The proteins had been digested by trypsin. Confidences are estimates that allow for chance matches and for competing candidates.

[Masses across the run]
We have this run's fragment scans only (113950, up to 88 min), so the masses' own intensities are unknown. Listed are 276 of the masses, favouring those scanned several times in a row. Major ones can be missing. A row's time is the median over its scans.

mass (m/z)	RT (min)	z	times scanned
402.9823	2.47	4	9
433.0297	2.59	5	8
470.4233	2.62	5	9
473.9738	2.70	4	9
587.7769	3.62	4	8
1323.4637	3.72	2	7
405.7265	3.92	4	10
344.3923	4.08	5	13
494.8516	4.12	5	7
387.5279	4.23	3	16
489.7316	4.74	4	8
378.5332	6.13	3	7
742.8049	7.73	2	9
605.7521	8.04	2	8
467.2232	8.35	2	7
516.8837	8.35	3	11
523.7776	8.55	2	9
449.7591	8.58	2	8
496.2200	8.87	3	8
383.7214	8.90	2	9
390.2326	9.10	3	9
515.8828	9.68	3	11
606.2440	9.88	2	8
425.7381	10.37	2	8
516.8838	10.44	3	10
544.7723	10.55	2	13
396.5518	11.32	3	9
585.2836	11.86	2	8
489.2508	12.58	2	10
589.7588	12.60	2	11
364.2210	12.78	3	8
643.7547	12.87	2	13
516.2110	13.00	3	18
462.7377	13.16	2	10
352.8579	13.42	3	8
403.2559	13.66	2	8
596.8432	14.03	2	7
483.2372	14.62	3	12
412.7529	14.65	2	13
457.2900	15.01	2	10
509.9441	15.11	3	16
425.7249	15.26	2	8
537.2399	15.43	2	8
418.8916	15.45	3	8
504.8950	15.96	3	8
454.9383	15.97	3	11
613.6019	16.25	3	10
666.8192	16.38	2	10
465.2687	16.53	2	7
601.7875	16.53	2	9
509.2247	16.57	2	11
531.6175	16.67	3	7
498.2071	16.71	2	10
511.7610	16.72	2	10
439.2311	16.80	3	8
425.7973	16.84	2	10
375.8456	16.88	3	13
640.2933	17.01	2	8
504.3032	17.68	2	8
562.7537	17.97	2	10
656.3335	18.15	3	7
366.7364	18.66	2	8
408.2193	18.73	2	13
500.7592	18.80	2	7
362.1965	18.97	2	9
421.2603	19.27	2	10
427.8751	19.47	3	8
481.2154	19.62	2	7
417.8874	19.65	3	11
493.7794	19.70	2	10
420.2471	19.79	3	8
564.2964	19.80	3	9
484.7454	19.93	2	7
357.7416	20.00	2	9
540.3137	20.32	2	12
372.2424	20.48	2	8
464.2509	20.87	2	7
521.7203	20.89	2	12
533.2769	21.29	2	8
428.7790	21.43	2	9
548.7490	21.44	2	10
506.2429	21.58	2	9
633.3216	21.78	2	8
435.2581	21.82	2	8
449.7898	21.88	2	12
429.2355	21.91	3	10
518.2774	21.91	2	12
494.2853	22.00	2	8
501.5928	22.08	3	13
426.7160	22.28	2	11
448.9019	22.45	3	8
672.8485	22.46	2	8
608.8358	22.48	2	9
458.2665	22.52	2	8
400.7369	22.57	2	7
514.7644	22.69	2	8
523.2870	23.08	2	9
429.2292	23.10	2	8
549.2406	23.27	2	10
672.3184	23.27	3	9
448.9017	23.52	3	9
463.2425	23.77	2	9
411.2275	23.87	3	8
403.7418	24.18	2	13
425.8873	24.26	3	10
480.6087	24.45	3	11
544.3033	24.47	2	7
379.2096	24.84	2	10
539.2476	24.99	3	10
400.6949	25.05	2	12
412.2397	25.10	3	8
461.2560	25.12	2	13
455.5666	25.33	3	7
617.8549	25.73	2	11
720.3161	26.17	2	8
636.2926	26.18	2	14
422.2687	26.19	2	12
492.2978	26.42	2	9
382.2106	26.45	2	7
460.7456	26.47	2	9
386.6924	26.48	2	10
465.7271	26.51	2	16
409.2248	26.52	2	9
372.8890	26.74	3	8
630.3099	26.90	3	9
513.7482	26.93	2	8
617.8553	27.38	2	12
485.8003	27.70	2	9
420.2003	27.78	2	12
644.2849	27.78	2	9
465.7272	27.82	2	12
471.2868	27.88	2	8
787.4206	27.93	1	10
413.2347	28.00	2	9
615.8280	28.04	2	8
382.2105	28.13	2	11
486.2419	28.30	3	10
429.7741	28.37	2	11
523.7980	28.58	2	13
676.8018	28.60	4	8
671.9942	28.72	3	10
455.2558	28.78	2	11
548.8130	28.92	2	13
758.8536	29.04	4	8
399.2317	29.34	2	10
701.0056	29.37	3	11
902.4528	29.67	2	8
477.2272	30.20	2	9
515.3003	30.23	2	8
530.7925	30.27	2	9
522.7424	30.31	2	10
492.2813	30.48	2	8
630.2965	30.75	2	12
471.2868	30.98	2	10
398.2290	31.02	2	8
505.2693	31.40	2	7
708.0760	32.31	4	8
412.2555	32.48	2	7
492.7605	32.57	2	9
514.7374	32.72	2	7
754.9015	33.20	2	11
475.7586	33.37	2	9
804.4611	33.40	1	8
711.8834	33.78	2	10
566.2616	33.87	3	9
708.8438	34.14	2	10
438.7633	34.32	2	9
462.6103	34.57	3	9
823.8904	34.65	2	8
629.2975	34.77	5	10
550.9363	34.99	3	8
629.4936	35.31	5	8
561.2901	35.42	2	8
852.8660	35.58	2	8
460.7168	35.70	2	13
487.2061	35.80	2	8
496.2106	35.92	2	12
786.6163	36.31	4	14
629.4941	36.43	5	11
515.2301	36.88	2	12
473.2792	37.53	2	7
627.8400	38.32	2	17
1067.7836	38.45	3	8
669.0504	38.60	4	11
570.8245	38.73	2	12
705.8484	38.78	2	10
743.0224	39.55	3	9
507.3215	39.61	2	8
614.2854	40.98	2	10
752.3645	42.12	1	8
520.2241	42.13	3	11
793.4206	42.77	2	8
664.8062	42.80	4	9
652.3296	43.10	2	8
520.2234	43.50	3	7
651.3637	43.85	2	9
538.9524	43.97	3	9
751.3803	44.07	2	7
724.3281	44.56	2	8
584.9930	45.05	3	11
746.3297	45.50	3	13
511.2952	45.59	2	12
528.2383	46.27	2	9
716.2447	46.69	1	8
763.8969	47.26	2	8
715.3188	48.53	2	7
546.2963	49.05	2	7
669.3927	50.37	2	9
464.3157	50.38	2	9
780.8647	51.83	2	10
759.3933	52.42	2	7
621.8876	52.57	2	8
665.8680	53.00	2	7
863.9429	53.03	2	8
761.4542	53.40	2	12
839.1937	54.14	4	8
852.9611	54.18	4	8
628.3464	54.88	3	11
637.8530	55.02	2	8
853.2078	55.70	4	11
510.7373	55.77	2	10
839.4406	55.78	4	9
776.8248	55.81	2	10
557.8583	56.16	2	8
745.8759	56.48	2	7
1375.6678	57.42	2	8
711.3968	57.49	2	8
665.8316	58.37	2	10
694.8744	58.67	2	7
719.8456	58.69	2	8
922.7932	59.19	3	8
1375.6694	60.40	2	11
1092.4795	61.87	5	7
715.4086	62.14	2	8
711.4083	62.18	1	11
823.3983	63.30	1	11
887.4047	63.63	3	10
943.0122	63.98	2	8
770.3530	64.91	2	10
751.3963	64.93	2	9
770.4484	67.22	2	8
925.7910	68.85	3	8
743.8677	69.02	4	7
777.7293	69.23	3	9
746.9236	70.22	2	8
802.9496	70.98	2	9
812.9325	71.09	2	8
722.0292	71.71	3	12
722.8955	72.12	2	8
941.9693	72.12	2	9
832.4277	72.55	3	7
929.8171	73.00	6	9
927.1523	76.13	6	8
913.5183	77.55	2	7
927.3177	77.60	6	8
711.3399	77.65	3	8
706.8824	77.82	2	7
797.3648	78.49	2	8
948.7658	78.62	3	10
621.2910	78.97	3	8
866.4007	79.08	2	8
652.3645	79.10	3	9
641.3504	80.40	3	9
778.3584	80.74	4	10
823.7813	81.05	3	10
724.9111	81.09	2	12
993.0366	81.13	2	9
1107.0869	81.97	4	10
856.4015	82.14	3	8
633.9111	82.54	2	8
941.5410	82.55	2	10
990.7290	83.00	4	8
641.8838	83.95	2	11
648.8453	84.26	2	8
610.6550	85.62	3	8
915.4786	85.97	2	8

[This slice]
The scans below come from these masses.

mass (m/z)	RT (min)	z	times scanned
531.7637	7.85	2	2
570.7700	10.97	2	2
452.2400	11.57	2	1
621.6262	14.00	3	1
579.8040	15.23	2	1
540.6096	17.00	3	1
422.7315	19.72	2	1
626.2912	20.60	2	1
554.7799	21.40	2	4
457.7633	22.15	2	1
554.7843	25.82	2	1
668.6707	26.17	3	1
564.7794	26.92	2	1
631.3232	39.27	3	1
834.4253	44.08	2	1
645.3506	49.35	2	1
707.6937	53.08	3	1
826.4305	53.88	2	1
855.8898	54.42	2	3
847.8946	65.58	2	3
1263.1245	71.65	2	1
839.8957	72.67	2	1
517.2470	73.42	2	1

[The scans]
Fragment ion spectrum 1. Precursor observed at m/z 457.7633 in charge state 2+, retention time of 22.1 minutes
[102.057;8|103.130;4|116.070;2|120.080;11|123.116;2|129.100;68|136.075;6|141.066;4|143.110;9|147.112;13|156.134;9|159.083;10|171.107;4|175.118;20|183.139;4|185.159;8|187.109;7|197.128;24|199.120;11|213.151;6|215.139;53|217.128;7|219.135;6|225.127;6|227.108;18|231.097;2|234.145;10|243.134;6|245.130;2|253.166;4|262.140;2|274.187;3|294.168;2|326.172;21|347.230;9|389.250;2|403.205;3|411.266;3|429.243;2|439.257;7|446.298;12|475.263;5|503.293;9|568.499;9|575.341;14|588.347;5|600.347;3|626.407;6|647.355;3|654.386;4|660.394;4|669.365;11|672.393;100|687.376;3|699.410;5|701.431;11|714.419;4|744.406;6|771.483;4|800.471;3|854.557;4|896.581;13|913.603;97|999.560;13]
Assignments:
- a1, 102.057
- y1, 147.112
- a2, 215.139
- y2, 234.145
- b2, 243.134
- PEV internal, 326.172
- y3, 347.230
- LPEV internal, 439.257
- y4, 446.298
- y5, 575.341
- y6-H2O, 654.386
- y6, 672.393
Best match: ELPEVLSK
Estimated confidence: secure
Competing matches: none close

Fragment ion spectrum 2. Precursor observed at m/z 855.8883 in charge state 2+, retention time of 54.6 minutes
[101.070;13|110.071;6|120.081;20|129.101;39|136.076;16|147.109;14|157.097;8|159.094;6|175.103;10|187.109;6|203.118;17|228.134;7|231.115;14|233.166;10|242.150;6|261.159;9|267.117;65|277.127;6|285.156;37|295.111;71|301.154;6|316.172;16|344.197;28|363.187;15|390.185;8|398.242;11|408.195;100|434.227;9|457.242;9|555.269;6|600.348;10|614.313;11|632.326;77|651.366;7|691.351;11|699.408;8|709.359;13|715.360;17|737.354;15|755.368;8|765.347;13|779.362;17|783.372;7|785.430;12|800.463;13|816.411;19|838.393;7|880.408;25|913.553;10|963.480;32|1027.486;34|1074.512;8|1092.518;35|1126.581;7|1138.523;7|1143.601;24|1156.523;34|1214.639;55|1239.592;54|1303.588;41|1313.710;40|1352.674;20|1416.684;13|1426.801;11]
Assignments:
- Imm-F, 120.081
- b2-CH4SO, 231.115
- FL-CO internal, 233.166
- FL internal, 261.159
- a2, 267.117
- b2, 295.111
- b3-CH4SO, 344.197
- y3, 363.187
- y7 2+, 390.185
- b3, 408.195
- y4, 434.227
- b4, 555.269
- y6-H2O, 614.313
- y6, 632.326
- y7-CH4SO, 715.360
- y7, 779.362
- y8-CH4SO, 816.411
- y8, 880.408
- y9-CH4SO, 963.480
- y9, 1027.486
- y10-CH4SO, 1092.518
- y10-H2O, 1138.523
- y10, 1156.523
- y11-CH4SO, 1239.592
- y11, 1303.588
- y12-CH4SO, 1352.674
- y12, 1416.684
Best match: M(ox)FLFEFTM(ox)PTASEK
Estimated confidence: secure
Competing matches: none close

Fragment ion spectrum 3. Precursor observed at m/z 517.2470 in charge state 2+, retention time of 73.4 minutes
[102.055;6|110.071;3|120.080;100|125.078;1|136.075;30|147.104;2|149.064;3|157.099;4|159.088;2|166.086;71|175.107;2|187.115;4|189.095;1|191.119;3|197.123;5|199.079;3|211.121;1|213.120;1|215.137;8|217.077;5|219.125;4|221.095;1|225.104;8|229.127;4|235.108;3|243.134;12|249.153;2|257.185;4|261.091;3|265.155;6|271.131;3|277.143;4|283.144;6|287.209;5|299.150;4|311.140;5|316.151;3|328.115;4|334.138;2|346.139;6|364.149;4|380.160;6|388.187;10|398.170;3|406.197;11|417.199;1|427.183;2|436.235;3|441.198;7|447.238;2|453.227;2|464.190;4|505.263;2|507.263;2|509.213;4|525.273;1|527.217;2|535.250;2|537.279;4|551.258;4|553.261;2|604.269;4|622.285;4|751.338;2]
Assignments:
- a1, 102.055
- Imm-F, 120.080
- Imm-Y, 136.075
- y1, 166.086
- a2, 215.137
- FS internal, 235.108
- b2, 243.134
- y2, 265.155
- YF-CO internal, 283.144
- YF internal, 311.140
- SEV internal, 316.151
- FSE-H2O internal, 346.139
- FSE internal, 364.149
- YFS-H2O internal, 380.160
- b3-H2O, 388.187
- YFS internal, 398.170
- b3, 406.197
- a4, 525.273
- YFSE internal, 527.217
- b4-H2O, 535.250
- b4, 553.261
- b5-H2O, 622.285
Best match: ELYFSEVF
Estimated confidence: probable
Competing matches: none close

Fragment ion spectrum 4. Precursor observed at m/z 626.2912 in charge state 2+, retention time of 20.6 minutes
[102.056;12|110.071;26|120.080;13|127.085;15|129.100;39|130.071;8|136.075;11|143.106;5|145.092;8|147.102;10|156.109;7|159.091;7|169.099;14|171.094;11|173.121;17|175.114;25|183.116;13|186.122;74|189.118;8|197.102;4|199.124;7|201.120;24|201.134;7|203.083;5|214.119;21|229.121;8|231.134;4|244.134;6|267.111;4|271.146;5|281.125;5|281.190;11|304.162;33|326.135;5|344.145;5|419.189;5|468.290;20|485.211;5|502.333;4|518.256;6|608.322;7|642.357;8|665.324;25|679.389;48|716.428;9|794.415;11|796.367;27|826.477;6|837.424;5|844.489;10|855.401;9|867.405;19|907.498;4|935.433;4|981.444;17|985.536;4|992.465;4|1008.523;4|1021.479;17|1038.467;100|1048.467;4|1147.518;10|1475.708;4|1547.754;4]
Assignments:
- Imm-E, 102.056
- Imm-F, 120.080
- a2, 186.122
- b2, 214.119
- y2, 304.162
- VDE-H2O internal, 326.135
- VDE internal, 344.145
- y3, 419.189
- y4, 518.256
- y5, 665.324
- y6, 796.367
- y7, 867.405
- y8, 981.444
- y9, 1038.467
Best match: NVGNAMFVDER
Estimated confidence: secure
Competing matches: none close

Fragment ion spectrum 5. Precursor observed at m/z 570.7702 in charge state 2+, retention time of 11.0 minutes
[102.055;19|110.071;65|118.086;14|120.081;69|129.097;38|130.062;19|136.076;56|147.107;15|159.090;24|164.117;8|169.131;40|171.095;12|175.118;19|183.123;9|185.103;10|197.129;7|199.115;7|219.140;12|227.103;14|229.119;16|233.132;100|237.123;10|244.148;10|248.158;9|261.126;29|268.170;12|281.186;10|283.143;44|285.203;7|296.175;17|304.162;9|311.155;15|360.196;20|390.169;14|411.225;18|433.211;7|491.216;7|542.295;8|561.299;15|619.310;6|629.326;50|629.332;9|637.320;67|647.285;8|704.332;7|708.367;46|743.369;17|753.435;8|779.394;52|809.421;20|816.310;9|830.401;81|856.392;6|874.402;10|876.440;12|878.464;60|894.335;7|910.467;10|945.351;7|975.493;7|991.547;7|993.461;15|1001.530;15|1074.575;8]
Assignments:
- Imm-E, 102.055
- Imm-F, 120.081
- Imm-Y, 136.076
- y1, 175.118
- a2, 283.143
- y2, 304.162
- y5, 629.326
- y6, 743.369
- y7, 830.401
- y8, 993.461
Best match: FYSNPVEER
Estimated confidence: secure
Competing matches: none close

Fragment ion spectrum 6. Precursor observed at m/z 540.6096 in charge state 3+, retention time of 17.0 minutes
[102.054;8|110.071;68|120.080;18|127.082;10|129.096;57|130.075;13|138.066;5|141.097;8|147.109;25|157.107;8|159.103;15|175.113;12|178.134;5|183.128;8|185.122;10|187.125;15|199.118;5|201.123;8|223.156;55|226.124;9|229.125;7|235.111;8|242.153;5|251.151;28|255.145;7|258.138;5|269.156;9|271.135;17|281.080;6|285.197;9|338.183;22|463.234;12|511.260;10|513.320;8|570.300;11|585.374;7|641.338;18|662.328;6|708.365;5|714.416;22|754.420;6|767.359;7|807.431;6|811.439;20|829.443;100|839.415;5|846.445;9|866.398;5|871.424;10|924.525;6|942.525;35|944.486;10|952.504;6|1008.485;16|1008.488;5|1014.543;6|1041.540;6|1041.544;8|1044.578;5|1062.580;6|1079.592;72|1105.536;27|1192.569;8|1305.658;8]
Assignments:
- Imm-H, 110.071
- y6, 708.365
- y7-CH4SO, 807.431
- y7, 871.424
- y8-CH4SO, 944.486
- y8, 1008.485
- y9-CH4SO, 1041.540
- y9, 1105.536
- y10, 1192.569
- y11, 1305.658
Best match: AGSVISPHYDSM(ox)LVK
Estimated confidence: probable
Competing matches: none close

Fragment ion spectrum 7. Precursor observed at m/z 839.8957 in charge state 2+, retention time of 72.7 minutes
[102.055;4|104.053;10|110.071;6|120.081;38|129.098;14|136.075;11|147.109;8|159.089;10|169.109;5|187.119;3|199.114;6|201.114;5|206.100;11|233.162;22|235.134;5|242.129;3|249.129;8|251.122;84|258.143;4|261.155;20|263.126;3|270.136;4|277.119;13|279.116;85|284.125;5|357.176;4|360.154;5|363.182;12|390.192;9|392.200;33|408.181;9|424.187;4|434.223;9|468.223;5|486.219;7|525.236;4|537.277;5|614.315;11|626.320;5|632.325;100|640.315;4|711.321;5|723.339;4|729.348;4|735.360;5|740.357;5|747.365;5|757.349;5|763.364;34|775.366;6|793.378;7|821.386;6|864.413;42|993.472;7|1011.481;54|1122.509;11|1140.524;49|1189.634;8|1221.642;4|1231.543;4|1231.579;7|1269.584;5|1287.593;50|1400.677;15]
Assignments:
- Imm-E, 102.055
- Imm-M, 104.053
- Imm-F, 120.081
- a2, 251.122
- y2-H2O, 258.143
- FE internal, 277.119
- b2, 279.116
- PTAS internal, 357.176
- b3, 392.200
- FEF internal, 424.187
- y4, 434.223
- PTASE internal, 486.219
- FEFT internal, 525.236
- y6-H2O, 614.315
- y6, 632.325
- y7, 763.364
- y8, 864.413
- y9-H2O, 993.472
- y9, 1011.481
- y10-H2O, 1122.509
- y10, 1140.524
- y11-H2O, 1269.584
- y11, 1287.593
- y12, 1400.677
Best match: MFLFEFTMPTASEK
Estimated confidence: secure
Competing matches: none close

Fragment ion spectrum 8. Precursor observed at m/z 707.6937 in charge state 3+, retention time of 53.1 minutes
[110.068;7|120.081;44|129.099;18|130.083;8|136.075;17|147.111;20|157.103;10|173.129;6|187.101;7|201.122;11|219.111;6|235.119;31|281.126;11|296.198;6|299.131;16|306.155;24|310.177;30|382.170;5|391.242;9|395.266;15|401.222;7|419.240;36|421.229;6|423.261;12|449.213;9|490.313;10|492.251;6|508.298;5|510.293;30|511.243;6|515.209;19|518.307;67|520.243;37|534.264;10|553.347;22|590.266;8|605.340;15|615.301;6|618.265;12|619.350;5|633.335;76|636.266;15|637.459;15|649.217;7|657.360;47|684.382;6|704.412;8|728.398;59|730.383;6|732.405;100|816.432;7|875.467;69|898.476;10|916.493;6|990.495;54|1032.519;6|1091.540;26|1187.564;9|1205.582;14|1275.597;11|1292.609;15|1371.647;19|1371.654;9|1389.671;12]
Assignments:
- Imm-F, 120.081
- Imm-Y, 136.075
- y1, 147.111
- SL-CO internal, 173.129
- SL internal, 201.122
- FA internal, 219.111
- PH internal, 235.119
- PHA internal, 306.155
- y2, 310.177
- PHAI internal, 419.240
- y3, 423.261
- b4, 449.213
- y4, 510.293
- PSNTD internal, 515.209
- PHAIV internal, 518.307
- a6, 605.340
- b12-NH3 2+, 615.301
- b6, 633.335
- y5, 657.360
- a7, 704.412
- y6, 728.398
- b7, 732.405
- y7, 875.467
- b9-H2O, 898.476
- b9, 916.493
- y8, 990.495
- y9, 1091.540
- y10-H2O, 1187.564
- y10, 1205.582
- y11-NH3, 1275.597
- y11, 1292.609
- y12-H2O, 1371.654
- y12, 1389.671
Best match: VDPHAIVPSNTDFAFSLYK
Estimated confidence: secure
Competing matches: none close

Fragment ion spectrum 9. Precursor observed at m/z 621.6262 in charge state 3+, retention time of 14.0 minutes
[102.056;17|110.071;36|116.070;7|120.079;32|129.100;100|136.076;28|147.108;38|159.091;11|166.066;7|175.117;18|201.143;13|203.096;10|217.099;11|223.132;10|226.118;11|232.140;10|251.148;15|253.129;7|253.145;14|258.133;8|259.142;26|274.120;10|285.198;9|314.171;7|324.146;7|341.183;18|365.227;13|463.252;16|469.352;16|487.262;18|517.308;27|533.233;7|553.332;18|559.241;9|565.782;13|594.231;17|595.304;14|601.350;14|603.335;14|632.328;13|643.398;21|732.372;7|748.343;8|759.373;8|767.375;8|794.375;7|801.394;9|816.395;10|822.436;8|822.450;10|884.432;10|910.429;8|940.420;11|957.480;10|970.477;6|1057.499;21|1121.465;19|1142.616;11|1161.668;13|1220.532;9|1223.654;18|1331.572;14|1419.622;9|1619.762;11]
Assignments:
- Imm-E, 102.056
- y6, 748.343
- y9, 1121.465
- y10, 1220.532
- y11-NH3, 1331.572
- y12, 1419.622
- y14, 1619.762
Best match: LESLAQVEDEDEDKNK selected as M+1
Estimated confidence: favoured
Competing matches: none close

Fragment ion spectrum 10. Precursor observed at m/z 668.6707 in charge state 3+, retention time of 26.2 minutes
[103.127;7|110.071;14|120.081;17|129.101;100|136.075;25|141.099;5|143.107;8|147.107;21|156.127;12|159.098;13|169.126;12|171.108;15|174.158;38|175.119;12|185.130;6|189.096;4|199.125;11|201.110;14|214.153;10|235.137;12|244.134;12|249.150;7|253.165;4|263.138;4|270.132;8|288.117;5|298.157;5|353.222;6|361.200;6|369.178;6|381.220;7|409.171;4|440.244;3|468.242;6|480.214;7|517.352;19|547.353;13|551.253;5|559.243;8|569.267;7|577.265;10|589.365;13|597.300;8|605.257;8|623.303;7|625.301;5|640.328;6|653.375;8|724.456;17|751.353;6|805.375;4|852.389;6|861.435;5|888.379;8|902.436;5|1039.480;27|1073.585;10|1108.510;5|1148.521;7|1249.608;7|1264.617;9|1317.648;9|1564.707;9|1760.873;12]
Assignments:
- Imm-H, 110.071
- y1, 175.119
- a2, 214.153
- y5-H2O, 559.243
- y5, 577.265
- y11 2+, 625.301
- y7, 805.375
- y9, 1039.480
- y11, 1249.608
- y14, 1564.707
- y16, 1760.873
Best match: QLPVADEPLPHEVDETGR selected as M+2
Estimated confidence: uncertain
Competing matches: none close

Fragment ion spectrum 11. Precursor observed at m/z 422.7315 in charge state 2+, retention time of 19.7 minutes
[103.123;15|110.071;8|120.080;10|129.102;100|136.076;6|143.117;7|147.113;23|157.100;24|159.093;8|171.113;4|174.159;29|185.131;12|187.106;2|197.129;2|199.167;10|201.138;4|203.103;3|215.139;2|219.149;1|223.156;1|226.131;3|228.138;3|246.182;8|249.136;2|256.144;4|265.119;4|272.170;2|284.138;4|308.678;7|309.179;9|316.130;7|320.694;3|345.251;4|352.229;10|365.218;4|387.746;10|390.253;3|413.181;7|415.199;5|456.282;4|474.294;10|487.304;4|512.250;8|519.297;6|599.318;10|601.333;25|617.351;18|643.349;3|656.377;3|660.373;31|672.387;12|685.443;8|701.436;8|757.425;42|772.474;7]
Assignments:
- y1-H2O, 129.102
- y1, 147.113
- Imm-W, 159.093
- y2, 246.182
- y3, 345.251
- PWE internal, 413.181
- WEV internal, 415.199
- y4-H2O, 456.282
- y4, 474.294
- PWEV internal, 512.250
- y5-NH3, 643.349
- y5, 660.373
- y6, 757.425
Best match: SPWEVVK
Estimated confidence: secure
Competing matches: none close

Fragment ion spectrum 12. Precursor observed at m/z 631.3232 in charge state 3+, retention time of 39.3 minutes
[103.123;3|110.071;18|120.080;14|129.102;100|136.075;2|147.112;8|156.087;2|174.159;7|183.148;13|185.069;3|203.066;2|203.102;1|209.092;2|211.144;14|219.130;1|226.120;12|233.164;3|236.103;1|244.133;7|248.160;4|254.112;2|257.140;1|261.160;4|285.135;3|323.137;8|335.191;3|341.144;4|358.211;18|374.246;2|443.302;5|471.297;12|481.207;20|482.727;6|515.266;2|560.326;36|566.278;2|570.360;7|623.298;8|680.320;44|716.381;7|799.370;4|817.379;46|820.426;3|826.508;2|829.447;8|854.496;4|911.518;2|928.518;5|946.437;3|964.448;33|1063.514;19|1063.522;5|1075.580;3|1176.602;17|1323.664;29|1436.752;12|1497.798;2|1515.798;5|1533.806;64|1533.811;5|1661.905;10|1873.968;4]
Assignments:
- Imm-H, 110.071
- Imm-F, 120.080
- y1-H2O, 129.102
- y1, 147.112
- PL-CO internal, 183.148
- a2, 203.066
- y4-NH3 2+, 203.102
- PL internal, 211.144
- LF-CO internal, 233.164
- y2, 248.160
- FH-CO internal, 257.140
- LF internal, 261.160
- FH internal, 285.135
- y3, 335.191
- b3-H2O, 341.144
- PLF internal, 358.211
- LFL internal, 374.246
- PLFL internal, 471.297
- y10 2+, 482.727
- y6, 566.278
- y7, 623.298
- y8, 680.320
- y9-H2O, 799.370
- y9, 817.379
- b7, 829.447
- b8, 928.518
- y10-H2O, 946.437
- y10, 964.448
- y11, 1063.514
- b9, 1075.580
- y12, 1176.602
- y13, 1323.664
- y14, 1436.752
- y15-H2O, 1515.798
- y15, 1533.806
- y16, 1661.905
Best match: DDKPLFLVFHGGSGSSTK
Estimated confidence: secure
Competing matches: none close

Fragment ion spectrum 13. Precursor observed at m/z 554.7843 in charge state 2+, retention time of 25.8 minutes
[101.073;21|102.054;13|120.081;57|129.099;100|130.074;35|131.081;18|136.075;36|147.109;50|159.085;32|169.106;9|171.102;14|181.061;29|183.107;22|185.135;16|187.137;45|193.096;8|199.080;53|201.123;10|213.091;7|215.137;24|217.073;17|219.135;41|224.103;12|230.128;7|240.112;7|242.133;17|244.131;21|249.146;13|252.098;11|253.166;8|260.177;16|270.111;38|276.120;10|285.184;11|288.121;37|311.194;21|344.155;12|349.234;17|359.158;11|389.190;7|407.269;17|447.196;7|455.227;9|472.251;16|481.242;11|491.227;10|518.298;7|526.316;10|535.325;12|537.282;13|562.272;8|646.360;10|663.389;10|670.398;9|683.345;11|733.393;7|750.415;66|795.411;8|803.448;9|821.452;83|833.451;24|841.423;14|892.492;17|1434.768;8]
Assignments:
- a1, 102.054
- Imm-F, 120.081
- b3-H2O, 270.111
- b3, 288.121
- SQQ internal, 344.155
- b4, 359.158
- y3, 407.269
- SQQF internal, 491.227
- y4-NH3, 518.298
- y4, 535.325
- y5-NH3, 646.360
- y5, 663.389
- y6-NH3, 733.393
- y6, 750.415
- y7-H2O, 803.448
- y7, 821.452
- y8, 892.492
Best match: (ac)-SSAASQQFLK
Estimated confidence: secure
Competing matches: none close

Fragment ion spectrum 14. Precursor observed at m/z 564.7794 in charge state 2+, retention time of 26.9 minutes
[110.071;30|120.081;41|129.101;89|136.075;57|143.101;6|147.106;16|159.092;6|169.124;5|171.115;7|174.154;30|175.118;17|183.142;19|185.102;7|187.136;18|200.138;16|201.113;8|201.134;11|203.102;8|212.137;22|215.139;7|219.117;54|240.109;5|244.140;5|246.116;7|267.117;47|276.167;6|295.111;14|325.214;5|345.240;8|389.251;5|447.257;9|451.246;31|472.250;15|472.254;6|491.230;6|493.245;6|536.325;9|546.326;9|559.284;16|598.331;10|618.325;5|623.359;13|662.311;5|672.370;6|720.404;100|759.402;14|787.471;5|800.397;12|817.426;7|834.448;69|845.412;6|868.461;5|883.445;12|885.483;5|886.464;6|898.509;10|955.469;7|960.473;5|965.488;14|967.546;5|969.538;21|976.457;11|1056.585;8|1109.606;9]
Assignments:
- Imm-F, 120.081
- Imm-Y, 136.075
- y1, 175.118
- a2, 267.117
- y2, 276.167
- b2, 295.111
- y3, 389.251
- y4, 536.325
- y6, 720.404
- y7-NH3, 817.426
- y7, 834.448
- y8, 965.488
Best match: YMNPSFITR
Estimated confidence: secure
Competing matches: none close

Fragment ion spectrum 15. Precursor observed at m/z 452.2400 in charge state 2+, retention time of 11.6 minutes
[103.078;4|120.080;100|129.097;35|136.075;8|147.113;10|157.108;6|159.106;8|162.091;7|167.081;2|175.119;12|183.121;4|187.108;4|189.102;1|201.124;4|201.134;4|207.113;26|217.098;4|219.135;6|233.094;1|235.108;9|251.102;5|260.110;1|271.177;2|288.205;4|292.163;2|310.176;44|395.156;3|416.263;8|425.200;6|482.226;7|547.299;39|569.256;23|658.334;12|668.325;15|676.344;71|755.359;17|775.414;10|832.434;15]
Assignments:
- y1-H2O, 157.108
- y1, 175.119
- y2-NH3, 271.177
- y2, 288.205
- y3, 416.263
- y4, 547.299
- y5-H2O, 658.334
- y5, 676.344
- y6, 775.414
- y7, 832.434
Best match: AGVEMQIR
Estimated confidence: secure
Competing matches: none close

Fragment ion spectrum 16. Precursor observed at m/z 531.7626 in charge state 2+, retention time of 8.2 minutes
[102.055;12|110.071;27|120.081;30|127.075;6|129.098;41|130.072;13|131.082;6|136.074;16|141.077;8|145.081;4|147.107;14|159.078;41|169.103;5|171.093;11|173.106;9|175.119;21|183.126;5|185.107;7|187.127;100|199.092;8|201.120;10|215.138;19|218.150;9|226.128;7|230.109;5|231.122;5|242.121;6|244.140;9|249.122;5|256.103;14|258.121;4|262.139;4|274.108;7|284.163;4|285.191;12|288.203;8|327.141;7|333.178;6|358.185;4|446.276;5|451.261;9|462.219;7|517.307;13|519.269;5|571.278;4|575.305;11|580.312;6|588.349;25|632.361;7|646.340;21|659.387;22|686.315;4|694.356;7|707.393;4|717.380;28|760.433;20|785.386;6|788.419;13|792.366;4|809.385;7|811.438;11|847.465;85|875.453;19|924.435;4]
Assignments:
- Imm-E, 102.055
- a2, 159.078
- y2, 218.150
- b3, 274.108
- y3, 333.178
- y4, 462.219
- y5, 575.305
- y6, 646.340
- y7, 717.380
- y8, 788.419
- y9, 875.453
Best match: DASAAALEDAK selected as M+1
Estimated confidence: secure
Competing matches: none close

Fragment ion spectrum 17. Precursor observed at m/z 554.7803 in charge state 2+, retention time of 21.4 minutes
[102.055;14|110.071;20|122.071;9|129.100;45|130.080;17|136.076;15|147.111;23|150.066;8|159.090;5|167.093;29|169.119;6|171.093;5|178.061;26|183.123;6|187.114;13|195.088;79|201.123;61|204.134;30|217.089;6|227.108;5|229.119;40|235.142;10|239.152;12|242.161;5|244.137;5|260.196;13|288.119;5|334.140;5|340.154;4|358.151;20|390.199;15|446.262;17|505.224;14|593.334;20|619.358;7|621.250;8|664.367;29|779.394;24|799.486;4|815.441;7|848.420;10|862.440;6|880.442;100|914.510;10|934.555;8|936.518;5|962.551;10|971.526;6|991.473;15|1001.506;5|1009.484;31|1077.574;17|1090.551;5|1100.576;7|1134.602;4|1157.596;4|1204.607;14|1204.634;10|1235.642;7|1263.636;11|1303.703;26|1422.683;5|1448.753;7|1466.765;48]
Assignments:
- Imm-E, 102.055
- y1, 147.111
- a2, 201.123
- b2, 229.119
- y2, 260.196
- TDA internal, 288.119
- DAF internal, 334.140
- y7 2+, 390.199
- y4, 446.262
- y5, 593.334
- y6, 664.367
- y7, 779.394
- y8, 880.442
- y9-H2O, 991.473
- y9, 1009.484
Best match: VETDAFGEIK
Estimated confidence: secure
Competing matches: none close

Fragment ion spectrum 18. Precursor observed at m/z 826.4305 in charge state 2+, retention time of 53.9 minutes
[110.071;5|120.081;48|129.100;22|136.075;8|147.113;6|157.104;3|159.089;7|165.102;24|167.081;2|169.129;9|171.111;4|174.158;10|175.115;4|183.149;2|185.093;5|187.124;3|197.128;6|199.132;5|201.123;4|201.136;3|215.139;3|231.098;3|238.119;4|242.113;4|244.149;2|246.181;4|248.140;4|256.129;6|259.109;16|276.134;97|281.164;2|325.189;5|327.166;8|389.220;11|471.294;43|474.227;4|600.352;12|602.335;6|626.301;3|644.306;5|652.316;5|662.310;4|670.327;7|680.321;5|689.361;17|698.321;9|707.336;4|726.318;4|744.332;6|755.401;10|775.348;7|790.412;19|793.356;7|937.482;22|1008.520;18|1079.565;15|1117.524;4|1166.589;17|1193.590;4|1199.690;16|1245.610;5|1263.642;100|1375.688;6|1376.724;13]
Assignments:
- Imm-F, 120.081
- y1, 147.113
- PS-H2O internal, 167.081
- PS internal, 185.093
- PSA-H2O internal, 238.119
- y2, 246.181
- a2, 248.140
- PSA internal, 256.129
- b2-NH3, 259.109
- b2, 276.134
- PQV internal, 325.189
- PSAA internal, 327.166
- b3, 389.220
- y4, 471.294
- y5, 602.335
- y6, 689.361
- y7, 790.412
- y8, 937.482
- y9, 1008.520
- y10, 1079.565
- y11, 1166.589
- y12, 1263.642
- y13, 1376.724
Best match: FQLPSAAFTSMPQVK
Estimated confidence: secure
Competing matches: none close

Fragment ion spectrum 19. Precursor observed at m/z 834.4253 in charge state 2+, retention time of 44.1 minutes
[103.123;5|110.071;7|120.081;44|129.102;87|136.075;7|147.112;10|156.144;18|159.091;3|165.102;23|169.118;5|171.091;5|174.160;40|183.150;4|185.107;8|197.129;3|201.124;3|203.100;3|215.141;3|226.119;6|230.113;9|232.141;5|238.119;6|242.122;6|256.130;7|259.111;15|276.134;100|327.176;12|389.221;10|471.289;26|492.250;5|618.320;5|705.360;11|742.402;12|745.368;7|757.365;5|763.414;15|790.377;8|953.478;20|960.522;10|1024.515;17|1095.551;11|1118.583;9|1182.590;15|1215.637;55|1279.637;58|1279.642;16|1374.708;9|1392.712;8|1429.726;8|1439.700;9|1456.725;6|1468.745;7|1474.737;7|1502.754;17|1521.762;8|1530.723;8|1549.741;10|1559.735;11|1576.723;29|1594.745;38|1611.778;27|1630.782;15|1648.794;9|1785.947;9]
Compared with scan 18, this peptide measures about 15.99 Da heavier. Recurring here: scan 18's b2, b3, y1 and y4. Moved by the same mass: scan 18's y5 to 618.320, y6 to 705.360, y8 to 953.478, y9 to 1024.515, y10 to 1095.551.
Assignments:
- Imm-F, 120.081
- y1-H2O, 129.102
- y1, 147.112
- SAA internal, 230.113
- PSA-H2O internal, 238.119
- PSA internal, 256.130
- b2-NH3, 259.111
- b2, 276.134
- b3, 389.221
- y4, 471.289
- y5, 618.320
- y6, 705.360
- y8, 953.478
- y9-CH4SO, 960.522
- y9, 1024.515
- y10, 1095.551
- y11-CH4SO, 1118.583
- y11, 1182.590
- y12-CH4SO, 1215.637
- y12, 1279.637
- y13-H2O, 1374.708
- y13, 1392.712
- y14-H2O, 1502.754
- b14, 1521.762
Best match: FQLPSAAFTSM(ox)PQVK
Estimated confidence: secure
Competing matches: none close

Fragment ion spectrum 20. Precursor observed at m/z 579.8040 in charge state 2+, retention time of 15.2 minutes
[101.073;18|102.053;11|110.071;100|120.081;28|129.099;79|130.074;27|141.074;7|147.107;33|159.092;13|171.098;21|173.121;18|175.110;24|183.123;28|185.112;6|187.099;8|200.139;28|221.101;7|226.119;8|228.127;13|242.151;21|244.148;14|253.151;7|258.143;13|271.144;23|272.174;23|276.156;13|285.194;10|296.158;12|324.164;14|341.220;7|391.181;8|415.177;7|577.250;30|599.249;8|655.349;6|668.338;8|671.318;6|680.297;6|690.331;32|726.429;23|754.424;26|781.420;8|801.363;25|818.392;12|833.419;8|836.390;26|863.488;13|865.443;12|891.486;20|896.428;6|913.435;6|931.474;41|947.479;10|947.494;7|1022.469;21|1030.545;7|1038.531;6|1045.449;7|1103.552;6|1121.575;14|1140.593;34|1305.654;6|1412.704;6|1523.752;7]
Assignments:
- a2, 200.139
- y2-H2O, 258.143
- y2, 276.156
- b3, 341.220
- y3, 391.181
- y5, 577.250
- y6, 690.331
- y7-NH3, 801.363
- y7, 818.392
- b8-H2O, 865.443
- y8, 931.474
- y9, 1030.545
Best match: QVLQLGEDEK
Estimated confidence: secure
Competing matches: none close

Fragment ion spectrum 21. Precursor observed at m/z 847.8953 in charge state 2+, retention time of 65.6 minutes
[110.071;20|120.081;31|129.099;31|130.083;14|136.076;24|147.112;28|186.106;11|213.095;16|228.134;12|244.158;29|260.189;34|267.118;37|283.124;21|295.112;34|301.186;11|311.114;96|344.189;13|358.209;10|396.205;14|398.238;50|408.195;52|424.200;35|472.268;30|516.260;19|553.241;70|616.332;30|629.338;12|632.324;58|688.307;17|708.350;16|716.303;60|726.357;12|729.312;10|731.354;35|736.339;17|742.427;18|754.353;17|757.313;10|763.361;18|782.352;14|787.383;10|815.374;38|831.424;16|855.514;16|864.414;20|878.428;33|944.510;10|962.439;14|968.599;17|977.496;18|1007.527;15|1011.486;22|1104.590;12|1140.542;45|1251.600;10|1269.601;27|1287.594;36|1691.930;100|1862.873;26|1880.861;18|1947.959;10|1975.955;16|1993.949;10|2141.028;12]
Against scan 2, this peptide measures about 15.99 Da lighter. Recurring here: that scan's b2, b3 and y6. Shifted by that mass: that scan's y7 to 763.361, y8 to 864.414, y9 to 1011.486, y11 to 1287.594.
Assignments:
- Imm-F, 120.081
- y1, 147.112
- a2, 267.118
- b2, 295.112
- b3, 408.195
- y8-NH3 2+, 424.200
- y6, 632.324
- y7, 763.361
- y8, 864.414
- y9, 1011.486
- y11-H2O, 1269.601
- y11, 1287.594
Best match: M(ox)FLFEFTMPTASEK
Estimated confidence: secure
Competing matches: none close

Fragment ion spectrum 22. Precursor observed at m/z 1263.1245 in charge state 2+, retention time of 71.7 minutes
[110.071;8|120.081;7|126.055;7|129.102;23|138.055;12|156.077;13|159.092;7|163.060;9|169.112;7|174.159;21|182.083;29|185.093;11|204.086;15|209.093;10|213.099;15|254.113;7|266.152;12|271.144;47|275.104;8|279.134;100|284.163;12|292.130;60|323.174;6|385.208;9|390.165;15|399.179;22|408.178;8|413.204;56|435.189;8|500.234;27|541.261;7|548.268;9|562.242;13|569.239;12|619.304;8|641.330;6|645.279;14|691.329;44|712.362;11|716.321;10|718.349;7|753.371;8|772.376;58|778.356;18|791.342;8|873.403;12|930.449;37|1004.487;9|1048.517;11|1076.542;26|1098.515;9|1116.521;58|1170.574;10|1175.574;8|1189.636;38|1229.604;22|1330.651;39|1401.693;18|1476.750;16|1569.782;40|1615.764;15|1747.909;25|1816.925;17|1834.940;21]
Assignments:
- Imm-H, 110.071
- y1, 182.083
- PSV-H2O internal, 266.152
- y2, 279.134
- PSV internal, 284.163
- ALEA internal, 385.208
- y3-H2O, 390.165
- y3, 408.178
- PSVE internal, 413.204
- b7, 641.330
- y6, 691.329
- b8, 712.362
- y7, 778.356
- y9-H2O, 930.449
- b11, 1076.542
- b12, 1189.636
- b14-NH3, 1330.651
- b15, 1476.750
- b18, 1747.909
- b19-H2O, 1816.925
- b19, 1834.940
Best match: AAANALEAINHIASETGLSPSVEPY
Estimated confidence: probable
Competing matches: none close

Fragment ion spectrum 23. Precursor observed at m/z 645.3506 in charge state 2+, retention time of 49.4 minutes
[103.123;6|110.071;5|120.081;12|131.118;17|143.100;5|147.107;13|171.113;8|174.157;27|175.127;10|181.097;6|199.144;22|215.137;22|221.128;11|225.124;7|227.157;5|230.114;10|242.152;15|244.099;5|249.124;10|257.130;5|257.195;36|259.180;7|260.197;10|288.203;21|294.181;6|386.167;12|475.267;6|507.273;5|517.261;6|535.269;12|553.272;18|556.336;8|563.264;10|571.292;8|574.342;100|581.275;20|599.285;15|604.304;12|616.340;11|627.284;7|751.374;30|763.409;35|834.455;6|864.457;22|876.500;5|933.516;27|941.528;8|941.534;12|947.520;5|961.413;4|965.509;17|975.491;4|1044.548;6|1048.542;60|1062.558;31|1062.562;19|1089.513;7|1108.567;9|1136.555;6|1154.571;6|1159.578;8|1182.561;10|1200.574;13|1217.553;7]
Assignments:
- Imm-F, 120.081
- b2-NH3, 225.124
- b2, 242.152
- y2, 288.203
- y5, 616.340
- y6, 763.409
- y7, 876.500
- y8, 933.516
- y9, 1048.542
- y10-NH3, 1159.578
Best match: LQDGIFNVDLR
Estimated confidence: probable
Competing matches: none close

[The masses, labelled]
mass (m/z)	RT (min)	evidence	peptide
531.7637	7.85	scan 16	DASAAALEDAK selected as M+1
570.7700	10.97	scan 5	FYSNPVEER
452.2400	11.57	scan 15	AGVEMQIR
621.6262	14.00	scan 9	LESLAQVEDEDEDKNK selected as M+1 (uncertain)
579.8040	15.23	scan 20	QVLQLGEDEK
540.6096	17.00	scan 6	AGSVISPHYDSM(ox)LVK
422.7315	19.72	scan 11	SPWEVVK
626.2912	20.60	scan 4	NVGNAMFVDER
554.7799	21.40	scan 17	VETDAFGEIK
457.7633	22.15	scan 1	ELPEVLSK
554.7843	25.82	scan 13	(ac)-SSAASQQFLK
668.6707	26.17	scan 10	QLPVADEPLPHEVDETGR selected as M+2 (only a guess)
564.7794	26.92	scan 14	YMNPSFITR
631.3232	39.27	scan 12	DDKPLFLVFHGGSGSSTK
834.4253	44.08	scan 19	FQLPSAAFTSM(ox)PQVK
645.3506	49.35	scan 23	LQDGIFNVDLR
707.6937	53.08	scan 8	VDPHAIVPSNTDFAFSLYK
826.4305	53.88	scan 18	FQLPSAAFTSMPQVK
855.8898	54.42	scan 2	M(ox)FLFEFTM(ox)PTASEK
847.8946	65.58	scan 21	M(ox)FLFEFTMPTASEK
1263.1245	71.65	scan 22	AAANALEAINHIASETGLSPSVEPY
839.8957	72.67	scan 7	MFLFEFTMPTASEK
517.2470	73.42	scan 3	ELYFSEVF